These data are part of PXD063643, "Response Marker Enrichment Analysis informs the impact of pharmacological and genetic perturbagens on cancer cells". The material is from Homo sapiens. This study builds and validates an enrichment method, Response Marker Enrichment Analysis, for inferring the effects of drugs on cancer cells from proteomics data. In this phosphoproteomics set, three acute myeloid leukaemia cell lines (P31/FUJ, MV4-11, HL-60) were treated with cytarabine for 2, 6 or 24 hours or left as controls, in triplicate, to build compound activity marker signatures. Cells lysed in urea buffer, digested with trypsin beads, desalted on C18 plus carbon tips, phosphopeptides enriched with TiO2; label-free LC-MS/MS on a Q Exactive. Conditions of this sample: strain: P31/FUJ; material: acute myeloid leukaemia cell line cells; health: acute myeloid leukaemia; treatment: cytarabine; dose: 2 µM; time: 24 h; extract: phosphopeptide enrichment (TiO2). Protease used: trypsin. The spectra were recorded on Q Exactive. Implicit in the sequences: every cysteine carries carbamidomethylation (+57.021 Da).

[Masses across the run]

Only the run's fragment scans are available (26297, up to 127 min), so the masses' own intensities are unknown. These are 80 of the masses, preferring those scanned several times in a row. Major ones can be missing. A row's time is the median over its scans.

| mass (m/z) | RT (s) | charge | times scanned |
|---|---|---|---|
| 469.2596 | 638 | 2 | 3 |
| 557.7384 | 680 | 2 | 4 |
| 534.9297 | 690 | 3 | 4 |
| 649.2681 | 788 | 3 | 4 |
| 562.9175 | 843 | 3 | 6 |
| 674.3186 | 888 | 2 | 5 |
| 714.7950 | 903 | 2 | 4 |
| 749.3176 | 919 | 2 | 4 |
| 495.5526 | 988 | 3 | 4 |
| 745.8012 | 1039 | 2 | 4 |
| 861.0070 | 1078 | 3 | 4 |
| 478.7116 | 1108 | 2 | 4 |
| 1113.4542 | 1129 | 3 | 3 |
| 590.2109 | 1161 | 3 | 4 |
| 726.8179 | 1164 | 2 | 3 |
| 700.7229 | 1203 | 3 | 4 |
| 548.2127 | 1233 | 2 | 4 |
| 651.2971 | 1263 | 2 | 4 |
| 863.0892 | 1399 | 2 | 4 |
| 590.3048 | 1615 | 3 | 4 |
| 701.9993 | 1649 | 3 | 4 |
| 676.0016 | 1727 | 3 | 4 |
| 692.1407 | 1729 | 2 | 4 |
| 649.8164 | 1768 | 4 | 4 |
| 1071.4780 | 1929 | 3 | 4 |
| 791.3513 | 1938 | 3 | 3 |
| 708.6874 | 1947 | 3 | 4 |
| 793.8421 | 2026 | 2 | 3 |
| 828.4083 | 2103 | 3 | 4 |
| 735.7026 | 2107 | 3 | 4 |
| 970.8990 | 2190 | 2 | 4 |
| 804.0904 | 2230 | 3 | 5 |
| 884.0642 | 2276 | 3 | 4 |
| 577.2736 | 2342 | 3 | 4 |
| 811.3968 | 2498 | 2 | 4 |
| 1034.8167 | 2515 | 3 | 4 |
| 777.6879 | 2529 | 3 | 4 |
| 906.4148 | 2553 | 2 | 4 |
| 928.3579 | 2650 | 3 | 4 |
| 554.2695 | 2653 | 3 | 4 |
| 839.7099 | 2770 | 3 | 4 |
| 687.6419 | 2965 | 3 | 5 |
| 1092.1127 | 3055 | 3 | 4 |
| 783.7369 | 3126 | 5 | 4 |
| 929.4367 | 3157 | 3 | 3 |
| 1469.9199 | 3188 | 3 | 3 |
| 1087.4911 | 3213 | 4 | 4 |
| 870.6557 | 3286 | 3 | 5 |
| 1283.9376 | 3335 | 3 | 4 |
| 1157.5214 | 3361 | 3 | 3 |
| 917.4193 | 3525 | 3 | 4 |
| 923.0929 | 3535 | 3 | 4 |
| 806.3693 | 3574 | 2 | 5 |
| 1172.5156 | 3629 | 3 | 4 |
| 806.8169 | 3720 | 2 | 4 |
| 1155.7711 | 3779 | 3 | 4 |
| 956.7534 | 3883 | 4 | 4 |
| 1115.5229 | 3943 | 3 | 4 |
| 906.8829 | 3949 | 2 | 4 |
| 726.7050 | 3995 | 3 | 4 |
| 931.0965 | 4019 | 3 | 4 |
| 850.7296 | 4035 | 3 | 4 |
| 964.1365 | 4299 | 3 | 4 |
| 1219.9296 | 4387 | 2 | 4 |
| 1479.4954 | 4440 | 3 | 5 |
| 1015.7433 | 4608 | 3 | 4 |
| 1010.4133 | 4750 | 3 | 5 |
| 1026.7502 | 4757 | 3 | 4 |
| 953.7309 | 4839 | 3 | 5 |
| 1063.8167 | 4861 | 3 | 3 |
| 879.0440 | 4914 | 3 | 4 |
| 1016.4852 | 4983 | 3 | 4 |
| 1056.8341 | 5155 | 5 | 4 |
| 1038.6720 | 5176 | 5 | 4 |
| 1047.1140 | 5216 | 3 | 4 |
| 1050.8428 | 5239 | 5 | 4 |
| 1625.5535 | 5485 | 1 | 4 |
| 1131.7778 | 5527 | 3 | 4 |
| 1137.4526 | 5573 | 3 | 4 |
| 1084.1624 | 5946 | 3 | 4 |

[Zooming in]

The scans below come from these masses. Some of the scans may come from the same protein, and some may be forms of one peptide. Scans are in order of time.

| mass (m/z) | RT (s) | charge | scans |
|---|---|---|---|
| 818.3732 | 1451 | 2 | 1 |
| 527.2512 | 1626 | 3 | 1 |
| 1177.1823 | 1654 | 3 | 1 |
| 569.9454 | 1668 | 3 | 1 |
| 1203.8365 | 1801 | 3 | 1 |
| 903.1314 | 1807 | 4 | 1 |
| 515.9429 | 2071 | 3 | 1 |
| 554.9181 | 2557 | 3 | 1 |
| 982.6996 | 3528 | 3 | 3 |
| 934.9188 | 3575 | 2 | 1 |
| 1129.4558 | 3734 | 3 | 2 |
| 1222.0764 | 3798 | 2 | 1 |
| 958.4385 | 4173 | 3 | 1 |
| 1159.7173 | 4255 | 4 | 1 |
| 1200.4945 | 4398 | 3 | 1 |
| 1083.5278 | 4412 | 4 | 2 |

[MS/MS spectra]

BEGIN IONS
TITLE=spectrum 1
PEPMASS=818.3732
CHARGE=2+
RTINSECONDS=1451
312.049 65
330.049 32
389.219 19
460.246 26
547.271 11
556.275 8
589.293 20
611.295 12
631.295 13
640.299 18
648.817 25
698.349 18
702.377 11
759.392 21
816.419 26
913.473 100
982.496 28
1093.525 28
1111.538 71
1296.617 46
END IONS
Peak labels:
ion	m/z
y4	389.22
y5 +A	460.25
y6 +E	589.29
y7 +L	702.38
y8 +G	759.39
y9 +G	816.42
y10 +P	913.47
b6	556.28
y11-H3PO4	982.50
y12-H3PO4	1111.54
y14-H3PO4	1296.62
y14-H3PO4++	648.82
y15-H3PO4++	698.35
Best candidate: AAVGQES[Phospho]PGGLEAGNAK
Assignment confidence: 0.99
Also possible: none
Source protein: Sister chromatid cohesion protein PDS5 homolog A (PDS5A, Q29RF7)

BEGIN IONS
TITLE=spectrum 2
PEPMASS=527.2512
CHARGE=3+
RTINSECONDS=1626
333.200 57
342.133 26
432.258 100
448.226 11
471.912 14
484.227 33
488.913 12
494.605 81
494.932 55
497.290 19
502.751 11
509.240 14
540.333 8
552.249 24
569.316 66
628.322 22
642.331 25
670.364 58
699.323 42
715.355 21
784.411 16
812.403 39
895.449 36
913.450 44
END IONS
Peak labels:
ion	m/z
b4	484.23
b8	895.45
b8++	448.23
Best candidate: AHM[Oxidation]KSNPLYTDMR
Assignment confidence: 0.35
Also possible: none
Source protein: Major intrinsically disordered Notch2-binding receptor 1 (MINAR1, Q9UPX6), if the peptide is right

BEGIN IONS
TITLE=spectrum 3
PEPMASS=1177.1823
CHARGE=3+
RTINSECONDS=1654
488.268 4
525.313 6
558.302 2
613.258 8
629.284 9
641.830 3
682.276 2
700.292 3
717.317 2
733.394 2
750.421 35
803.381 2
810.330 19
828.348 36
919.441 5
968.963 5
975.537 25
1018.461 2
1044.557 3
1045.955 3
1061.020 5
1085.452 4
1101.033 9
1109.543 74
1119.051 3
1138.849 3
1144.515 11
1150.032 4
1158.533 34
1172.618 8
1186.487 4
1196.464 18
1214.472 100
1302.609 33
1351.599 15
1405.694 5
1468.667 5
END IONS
Peak labels:
ion	m/z
y4	525.31
y6 +PQ	750.42
y8 +PQ	975.54
y8++	488.27
y21++	1158.53
y24++ +PCE	1351.60
b6	613.26
b7 +S	700.29
b8 +Q	828.35
b11 +PCE	1214.47
y6-NH3	733.39
y9-H3PO4	1044.56
y10-H3PO4++	558.30
y11-H3PO4	1172.62
y13-NH3	1468.67
y17-H3PO4++	919.44
y18-H3PO4++	968.96
y20-H3PO4++	1061.02
y21-H3PO4++	1109.54
y21-NH3++	1150.03
y24-H3PO4++	1302.61
b7-H2O	682.28
b8-H2O	810.33
b11-H2O	1196.46
p-H3PO4+++	1144.52
Best candidate: HSSVSDSQPCEPPSVGTEYSQGAS[Phospho]PQPQHQLK
Assignment confidence: 0.85
Also possible: none
Source protein: Homeobox protein cut-like 1 (CUX1, P39880)

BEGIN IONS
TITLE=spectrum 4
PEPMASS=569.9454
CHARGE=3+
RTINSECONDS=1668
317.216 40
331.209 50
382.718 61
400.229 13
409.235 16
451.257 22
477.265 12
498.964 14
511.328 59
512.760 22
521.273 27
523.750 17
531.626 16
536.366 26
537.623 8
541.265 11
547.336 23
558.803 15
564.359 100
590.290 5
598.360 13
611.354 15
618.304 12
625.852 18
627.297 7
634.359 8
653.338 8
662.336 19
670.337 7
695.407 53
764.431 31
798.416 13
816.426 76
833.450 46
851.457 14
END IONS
Peak labels:
ion	m/z
y5	511.33
y6 +S	598.36
y7 +P	695.41
y10++ +PSS[Phospho]	523.75
b5	662.34
y8-H3PO4	764.43
y8-H3PO4++	382.72
y9-H3PO4	851.46
b5-H3PO4	564.36
b6-H3PO4++	331.21
b12-H3PO4++	627.30
Best candidate: KRPS[Phospho]LPSS[Phospho]PSPGLPK
Assignment confidence: 0.95
Also possible: none
Source protein: Transforming growth factor beta-1-induced transcript 1 protein (TGFB1I1, O43294)

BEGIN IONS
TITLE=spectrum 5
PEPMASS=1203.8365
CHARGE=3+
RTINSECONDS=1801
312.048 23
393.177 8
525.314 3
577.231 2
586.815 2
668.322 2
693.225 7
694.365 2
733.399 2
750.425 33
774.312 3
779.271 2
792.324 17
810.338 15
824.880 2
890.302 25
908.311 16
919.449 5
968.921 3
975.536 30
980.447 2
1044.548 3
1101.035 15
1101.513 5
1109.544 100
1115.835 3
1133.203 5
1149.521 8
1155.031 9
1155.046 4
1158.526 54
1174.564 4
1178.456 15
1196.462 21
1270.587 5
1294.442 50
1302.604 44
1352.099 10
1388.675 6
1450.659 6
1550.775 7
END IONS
Peak labels:
ion	m/z
y4	525.31
y6 +PQ	750.43
y8 +PQ	975.54
y11 +GAS[Phospho]	1270.59
y14++ +YSQ	824.88
y21++	1158.53
b6	693.23
b8 +SQ	908.31
b11 +PCE	1294.44
y6-NH3	733.40
y9-H3PO4	1044.55
y11-H3PO4++	586.82
y13-H3PO4++	694.37
y14-H3PO4	1550.78
y17-H3PO4++	919.45
y20-NH3++	1101.51
y21-H3PO4++	1109.54
y21-H2O++	1149.52
y24-H3PO4++	1302.60
b8-H3PO4	810.34
b8-H2O	890.30
b11-H3PO4	1196.46
Best candidate: HS[Phospho]SVSDSQPCEPPSVGTEYSQGAS[Phospho]PQPQHQLK
Assignment confidence: 0.45
Also possible: HSS[Phospho]VSDSQPCEPPSVGTEYSQGAS[Phospho]PQPQHQLK (confidence 0.30); HSSVS[Phospho]DSQPCEPPSVGTEYSQGAS[Phospho]PQPQHQLK (confidence 0.15)
Source protein: Homeobox protein cut-like 1 (CUX1, P39880)

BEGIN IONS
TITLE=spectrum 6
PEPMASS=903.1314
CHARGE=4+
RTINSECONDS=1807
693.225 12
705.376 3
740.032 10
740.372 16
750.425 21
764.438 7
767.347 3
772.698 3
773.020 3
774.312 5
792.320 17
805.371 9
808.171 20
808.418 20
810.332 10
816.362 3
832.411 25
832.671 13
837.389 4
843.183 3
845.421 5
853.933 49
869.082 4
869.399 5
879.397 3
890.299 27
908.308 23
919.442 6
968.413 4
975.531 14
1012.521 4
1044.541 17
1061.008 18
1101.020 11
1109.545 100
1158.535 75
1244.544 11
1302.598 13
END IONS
Peak labels:
ion	m/z
y6	750.43
y8 +PQ	975.53
y21++	1158.54
y21+++	772.70
b6	693.23
b8 +SQ	908.31
y9-H3PO4	1044.54
y14-NH3++	816.36
y17-H3PO4++	919.44
y20-H3PO4++	1061.01
y20-H2O++	1101.02
y21-H3PO4++	1109.55
y24-H3PO4++	1302.60
b8-H3PO4	810.33
b8-H2O	890.30
Best candidate: HS[Phospho]SVSDSQPCEPPSVGTEYSQGAS[Phospho]PQPQHQLK
Assignment confidence: 0.30
Also possible: HSS[Phospho]VSDSQPCEPPSVGTEYSQGAS[Phospho]PQPQHQLK (confidence 0.25); HSSVS[Phospho]DSQPCEPPSVGTEYSQGAS[Phospho]PQPQHQLK (confidence 0.20)
Source protein: Homeobox protein cut-like 1 (CUX1, P39880), if the peptide is right

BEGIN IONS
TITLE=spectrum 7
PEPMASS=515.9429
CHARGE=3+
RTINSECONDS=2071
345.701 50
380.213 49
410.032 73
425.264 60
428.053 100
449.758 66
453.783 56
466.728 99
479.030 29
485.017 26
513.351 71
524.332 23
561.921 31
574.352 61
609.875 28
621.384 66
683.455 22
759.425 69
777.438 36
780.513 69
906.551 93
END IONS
Peak labels:
ion	m/z
y4	513.35
y6 +GL	683.46
y7 +P	780.51
y8-H3PO4++	425.26
y9-H3PO4	906.55
y9-H3PO4++	453.78
y12-H3PO4++	574.35
y13-H3PO4++	609.88
Best candidate: SAAAGALGS[Phospho]PGLPLRK
Assignment confidence: 0.80
Also possible: none
Source protein: Liprin-alpha-3 (PPFIA3, O75145), if the peptide is right

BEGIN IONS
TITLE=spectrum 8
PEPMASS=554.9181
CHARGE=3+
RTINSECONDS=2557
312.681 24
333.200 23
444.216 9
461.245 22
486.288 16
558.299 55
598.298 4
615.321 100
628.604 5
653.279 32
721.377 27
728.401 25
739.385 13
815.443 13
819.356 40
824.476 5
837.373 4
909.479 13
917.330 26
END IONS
Peak labels:
ion	m/z
y4	461.25
y5 +P	558.30
y6 +G	615.32
y7 +L	728.40
y8 +S	815.44
y4-NH3	444.22
y6-NH3	598.30
b4-H3PO4	486.29
b5-H3PO4	653.28
b7-H3PO4	837.37
b7-H2O	917.33
Best candidate: RFS[Phospho]LS[Phospho]PSLGPQASR
Assignment confidence: 0.98
Also possible: none
Source protein: Protein FAM53C (FAM53C, Q9NYF3)

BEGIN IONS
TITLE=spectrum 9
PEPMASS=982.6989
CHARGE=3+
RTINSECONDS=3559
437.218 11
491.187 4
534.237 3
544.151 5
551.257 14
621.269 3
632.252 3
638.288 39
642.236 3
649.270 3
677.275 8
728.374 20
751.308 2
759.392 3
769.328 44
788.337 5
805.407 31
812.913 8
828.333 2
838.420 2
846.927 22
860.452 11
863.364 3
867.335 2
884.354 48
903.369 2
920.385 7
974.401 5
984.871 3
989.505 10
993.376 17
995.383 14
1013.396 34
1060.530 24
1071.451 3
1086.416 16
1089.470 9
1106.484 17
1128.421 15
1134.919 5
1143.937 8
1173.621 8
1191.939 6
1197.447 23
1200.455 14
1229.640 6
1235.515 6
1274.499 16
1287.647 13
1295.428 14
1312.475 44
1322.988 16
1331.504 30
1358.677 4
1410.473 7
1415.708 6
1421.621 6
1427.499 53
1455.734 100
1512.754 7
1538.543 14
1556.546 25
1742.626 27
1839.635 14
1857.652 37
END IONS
Peak labels:
ion	m/z
y3 +FDR	437.22
y4 +N	551.26
y5 +S	638.29
y6 +M	769.33
y7 +D	884.35
y8 +E	1013.40
y9 +D	1128.42
y10 +S[Phospho]	1295.43
y11 +D	1410.47
y20++	1322.99
b7	863.36
b9 +KD	1106.48
b11 +WE	1421.62
y4-NH3	534.24
y5-NH3	621.27
y6-H2O	751.31
y7-NH3	867.34
y8-H2O	995.38
y10-H3PO4	1197.45
y11-H3PO4	1312.48
y12-H3PO4	1427.50
y13-H3PO4	1556.55
y14-H3PO4	1742.63
y15-H3PO4	1857.65
y16-H3PO4++	993.38
y17-H3PO4++	1086.42
y19-H3PO4++	1200.46
y21-H3PO4++	1331.50
b9-NH3	1089.47
int(DFNN)	491.19
Best candidate: SVDFNNWKDWEDDS[Phospho]DEDMSNFDR
Assignment confidence: 0.99
Also possible: none
Source protein: Prostaglandin E synthase 3 (PTGES3, Q15185)

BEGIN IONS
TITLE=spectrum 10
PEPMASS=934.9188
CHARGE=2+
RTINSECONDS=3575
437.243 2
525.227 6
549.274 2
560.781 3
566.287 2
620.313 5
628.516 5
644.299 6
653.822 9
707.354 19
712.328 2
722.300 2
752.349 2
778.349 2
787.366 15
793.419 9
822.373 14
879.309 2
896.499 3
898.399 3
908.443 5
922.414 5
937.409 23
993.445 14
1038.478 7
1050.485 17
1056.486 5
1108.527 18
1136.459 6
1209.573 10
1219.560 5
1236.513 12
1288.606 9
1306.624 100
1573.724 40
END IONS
Peak labels:
ion	m/z
y3 +YVR	437.24
y4 +E	566.29
y6 +NL	793.42
y7 +D	908.44
y9 +AE	1108.53
y10 +T	1209.57
y11 +P	1306.62
y11++	653.82
y11-H2O	1288.61
Best candidate: S[Phospho]APNLPTAEDNLEYVR
Assignment confidence: 0.90
Also possible: none
Source protein: Crk-like protein (CRKL, P46109)

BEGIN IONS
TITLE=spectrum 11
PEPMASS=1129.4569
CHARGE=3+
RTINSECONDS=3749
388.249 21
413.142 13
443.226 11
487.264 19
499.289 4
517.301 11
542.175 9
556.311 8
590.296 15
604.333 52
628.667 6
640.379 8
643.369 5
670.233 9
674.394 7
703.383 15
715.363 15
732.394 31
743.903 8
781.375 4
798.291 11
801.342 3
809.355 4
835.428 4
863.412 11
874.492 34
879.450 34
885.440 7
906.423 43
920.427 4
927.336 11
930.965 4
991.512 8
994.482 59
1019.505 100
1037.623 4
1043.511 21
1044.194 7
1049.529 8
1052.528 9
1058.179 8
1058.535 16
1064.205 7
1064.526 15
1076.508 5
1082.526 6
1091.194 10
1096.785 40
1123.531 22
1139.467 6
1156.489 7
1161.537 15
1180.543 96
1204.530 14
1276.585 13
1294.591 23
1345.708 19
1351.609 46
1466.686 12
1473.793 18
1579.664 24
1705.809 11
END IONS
Peak labels:
ion	m/z
y3 +LQK	388.25
y4 +E	517.30
y5 +S	604.33
y6 +Q	732.39
y7 +F	879.45
y8 +D	994.48
y9 +E	1123.53
y10 +G	1180.54
y11 +N	1294.59
y12 +G	1351.61
b5	556.31
b6 +F	703.38
b7 +C	863.41
b8 +G	920.43
b9 +V	1019.51
y4-H2O	499.29
y6-NH3	715.36
y11-H2O	1276.59
b10-H2O	1161.54
b14-H3PO4	1579.66
a9	991.51
p-H3PO4+++	1096.79
int(PPTF)	443.23
int(PPTFF)	590.30
Best candidate: LPPTFFCGVCS[Phospho]DTDEDNGNGEDFQSELQK
Assignment confidence: 0.60
Also possible: LPPTFFCGVCSDT[Phospho]DEDNGNGEDFQSELQK (confidence 0.40)
Source protein: E3 SUMO-protein ligase RanBP2 (RANBP2, P49792)

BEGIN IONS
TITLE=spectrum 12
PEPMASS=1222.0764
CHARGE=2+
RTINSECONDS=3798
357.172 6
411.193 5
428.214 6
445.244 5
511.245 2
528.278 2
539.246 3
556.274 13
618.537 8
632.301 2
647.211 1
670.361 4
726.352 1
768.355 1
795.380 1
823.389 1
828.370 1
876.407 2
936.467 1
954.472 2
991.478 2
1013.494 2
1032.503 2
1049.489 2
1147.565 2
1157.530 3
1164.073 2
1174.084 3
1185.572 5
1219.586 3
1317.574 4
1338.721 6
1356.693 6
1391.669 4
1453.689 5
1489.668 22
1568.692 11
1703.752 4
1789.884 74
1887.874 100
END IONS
Peak labels:
ion	m/z
y7	828.37
y11	1317.57
y13 +AT	1489.67
y17	1887.87
b3 +LNE	357.17
b4 +A	428.21
b5 +Q	556.27
b9	954.47
y11-H3PO4	1219.59
y13-H3PO4	1391.67
y17-H3PO4	1789.88
b4-NH3	411.19
b5-NH3	539.25
b8-H2O	823.39
b9-H2O	936.47
b19-H3PO4++	1013.49
a5	528.28
Best candidate: LNEAQPSTIATSMRDS[Phospho]LIDSLT
Assignment confidence: 0.40
Also possible: LNEAQPSTIATSMRDSLIDSLT[Phospho] (confidence 0.35); LNEAQPSTIATS[Phospho]MRDSLIDSLT (confidence 0.10); LNEAQPSTIATSMRDSLIDS[Phospho]LT (confidence 0.05)
Source protein: Eukaryotic translation initiation factor 6 (EIF6, P56537)

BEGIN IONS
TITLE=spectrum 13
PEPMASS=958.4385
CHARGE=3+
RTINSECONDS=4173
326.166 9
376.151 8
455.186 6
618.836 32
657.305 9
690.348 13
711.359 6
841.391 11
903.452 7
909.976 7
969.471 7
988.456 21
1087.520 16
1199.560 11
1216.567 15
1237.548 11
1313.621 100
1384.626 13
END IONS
Peak labels:
ion	m/z
y7	841.39
y8 +F	988.46
y9 +V	1087.52
y10 +E	1216.57
y11 +P	1313.62
y11++	657.31
y21++	1199.56
b9-H3PO4	903.45
int(PDY)	376.15
Best candidate: QLAYSTVGT[Phospho]PDYIAPEVFMQTGYNK
Assignment confidence: 0.45
Also possible: QLAYS[Phospho]TVGTPDYIAPEVFMQTGYNK (confidence 0.15); QLAYSTVGTPDY[Phospho]IAPEVFMQTGYNK (confidence 0.10); QLAYST[Phospho]VGTPDYIAPEVFMQTGYNK (confidence 0.10)
Source protein: Serine/threonine-protein kinase 38-like (STK38L, Q9Y2H1)

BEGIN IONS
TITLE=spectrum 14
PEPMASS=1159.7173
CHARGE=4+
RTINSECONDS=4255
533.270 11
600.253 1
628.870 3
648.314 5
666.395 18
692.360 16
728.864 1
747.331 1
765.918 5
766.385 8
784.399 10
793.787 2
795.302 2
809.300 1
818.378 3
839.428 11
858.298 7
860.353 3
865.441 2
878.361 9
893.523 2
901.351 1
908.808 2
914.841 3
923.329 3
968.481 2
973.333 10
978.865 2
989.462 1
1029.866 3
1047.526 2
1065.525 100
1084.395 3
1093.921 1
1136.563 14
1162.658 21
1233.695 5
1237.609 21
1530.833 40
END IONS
Peak labels:
ion	m/z
y6	692.36
y7 +F	839.43
y8 +E	968.48
y9 +P	1065.53
y9++	533.27
y10 +A	1136.56
y11 +T	1237.61
b8	878.36
b16++	908.81
b17++ +E	973.33
b18++ +I	1029.87
y9-H2O	1047.53
b8-H2O	860.35
b15-H3PO4++	795.30
int(PPTHSQ)	648.31
int(PEFPEF)	747.33
Best candidate: DDPPTHSQPDS[Phospho]DDEAEEIQWS[Phospho]DDENTATLTAPEFPEFATK
Assignment confidence: 0.40
Also possible: DDPPTHSQPDS[Phospho]DDEAEEIQWSDDENT[Phospho]ATLTAPEFPEFATK (confidence 0.25); DDPPTHSQPDS[Phospho]DDEAEEIQWSDDENTAT[Phospho]LTAPEFPEFATK (confidence 0.15)
Source protein: Translation initiation factor eIF2 assembly protein (CDC123, O75794), if the peptide is right

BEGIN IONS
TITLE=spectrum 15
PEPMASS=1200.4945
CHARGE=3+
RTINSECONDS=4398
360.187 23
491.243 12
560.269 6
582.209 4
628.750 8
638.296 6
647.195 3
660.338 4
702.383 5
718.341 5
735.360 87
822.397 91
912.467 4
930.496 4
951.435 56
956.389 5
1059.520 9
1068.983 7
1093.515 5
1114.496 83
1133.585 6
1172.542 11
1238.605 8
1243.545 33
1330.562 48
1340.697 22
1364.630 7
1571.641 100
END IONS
Peak labels:
ion	m/z
y5	491.24
y6 +F	638.30
y7 +P	735.36
y8 +S	822.40
y9 +E	951.44
y10 +Y	1114.50
y11 +E	1243.55
y12 +S	1330.56
b6	702.38
b8 +DL	930.50
b9 +E	1059.52
y7-NH3	718.34
y15-H3PO4	1571.64
b8-H2O	912.47
int(PSFID)	560.27
Best candidate: EKPSFIDLET[Phospho]FNAGSDVGS[Phospho]DSEYESPFMGGAR
Assignment confidence: 0.40
Also possible: EKPSFIDLETFNAGS[Phospho]DVGS[Phospho]DSEYESPFMGGAR (confidence 0.40)
Source protein: Zinc transporter ZIP3 (SLC39A3, Q9BRY0), if the peptide is right

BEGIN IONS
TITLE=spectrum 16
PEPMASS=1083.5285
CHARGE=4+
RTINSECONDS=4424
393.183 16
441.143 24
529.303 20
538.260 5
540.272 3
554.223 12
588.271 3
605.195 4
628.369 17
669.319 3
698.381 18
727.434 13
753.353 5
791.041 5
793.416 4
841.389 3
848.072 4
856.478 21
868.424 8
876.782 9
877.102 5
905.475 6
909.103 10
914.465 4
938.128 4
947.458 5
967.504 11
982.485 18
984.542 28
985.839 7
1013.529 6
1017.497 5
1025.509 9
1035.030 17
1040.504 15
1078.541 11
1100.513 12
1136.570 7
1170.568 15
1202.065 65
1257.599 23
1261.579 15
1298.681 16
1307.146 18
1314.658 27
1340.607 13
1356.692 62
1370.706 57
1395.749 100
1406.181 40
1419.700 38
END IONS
Peak labels:
ion	m/z
y5	529.30
y6 +V	628.37
y7 +V	727.43
y8 +E	856.48
y9 +Q	984.54
y12 +NSL	1298.68
y13 +P	1395.75
y13++	698.38
y9-NH3	967.50
b4-H3PO4	393.18
b18-H3PO4++	982.49
b26-H3PO4++	1419.70
int(PNSLQE)	669.32
Best candidate: S[Phospho]HSVGGPLQNIDFTQRPFHGIS[Phospho]TVSLPNSLQEVVDPLGK
Assignment confidence: 0.15
Also possible: S[Phospho]HSVGGPLQNIDFTQRPFHGIST[Phospho]VSLPNSLQEVVDPLGK (confidence 0.10); S[Phospho]HSVGGPLQNIDFTQRPFHGISTVS[Phospho]LPNSLQEVVDPLGK (confidence 0.05); S[Phospho]HSVGGPLQNIDFT[Phospho]QRPFHGISTVSLPNSLQEVVDPLGK (confidence 0.05)
Source protein: DENN domain-containing protein 4C (DENND4C, Q5VZ89), if the peptide is right

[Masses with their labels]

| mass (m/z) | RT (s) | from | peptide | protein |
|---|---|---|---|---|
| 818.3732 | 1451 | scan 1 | AAVGQES[Phospho]PGGLEAGNAK | PDS5A |
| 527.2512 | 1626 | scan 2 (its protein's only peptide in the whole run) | AHM[Oxidation]KSNPLYTDMR (only a guess) | MINAR1, if the peptide is right (rests on one peptide) |
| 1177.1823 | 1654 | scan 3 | HSSVSDSQPCEPPSVGTEYSQGAS[Phospho]PQPQHQLK | CUX1 |
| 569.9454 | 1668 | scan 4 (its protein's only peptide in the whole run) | KRPS[Phospho]LPSS[Phospho]PSPGLPK | TGFB1I1 (rests on one peptide) |
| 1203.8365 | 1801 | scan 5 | HS[Phospho]SVSDSQPCEPPSVGTEYSQGAS[Phospho]PQPQHQLK (site uncertain) | CUX1 |
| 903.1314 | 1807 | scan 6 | HS[Phospho]SVSDSQPCEPPSVGTEYSQGAS[Phospho]PQPQHQLK (only a guess) | CUX1, if the peptide is right |
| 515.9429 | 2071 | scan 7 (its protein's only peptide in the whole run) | SAAAGALGS[Phospho]PGLPLRK (uncertain) | PPFIA3, if the peptide is right (rests on one peptide) |
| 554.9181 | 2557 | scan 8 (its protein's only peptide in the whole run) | RFS[Phospho]LS[Phospho]PSLGPQASR | FAM53C (rests on one peptide) |
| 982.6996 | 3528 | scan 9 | SVDFNNWKDWEDDS[Phospho]DEDMSNFDR | PTGES3 |
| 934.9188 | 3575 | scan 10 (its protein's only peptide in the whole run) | S[Phospho]APNLPTAEDNLEYVR | CRKL (rests on one peptide) |
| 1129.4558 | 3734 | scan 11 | LPPTFFCGVCS[Phospho]DTDEDNGNGEDFQSELQK (site uncertain) | RANBP2 |
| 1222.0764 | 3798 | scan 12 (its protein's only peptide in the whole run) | LNEAQPSTIATSMRDS[Phospho]LIDSLT (site uncertain) | EIF6 (rests on one peptide) |
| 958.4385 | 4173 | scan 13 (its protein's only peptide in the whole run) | QLAYSTVGT[Phospho]PDYIAPEVFMQTGYNK (site uncertain) | STK38L (rests on one peptide) |
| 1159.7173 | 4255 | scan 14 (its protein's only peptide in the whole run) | DDPPTHSQPDS[Phospho]DDEAEEIQWS[Phospho]DDENTATLTAPEFPEFATK (only a guess) | CDC123, if the peptide is right (rests on one peptide) |
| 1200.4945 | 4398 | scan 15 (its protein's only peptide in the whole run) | EKPSFIDLET[Phospho]FNAGSDVGS[Phospho]DSEYESPFMGGAR (only a guess) | SLC39A3, if the peptide is right (rests on one peptide) |
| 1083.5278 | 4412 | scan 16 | S[Phospho]HSVGGPLQNIDFTQRPFHGIS[Phospho]TVSLPNSLQEVVDPLGK (only a guess) | DENND4C, if the peptide is right |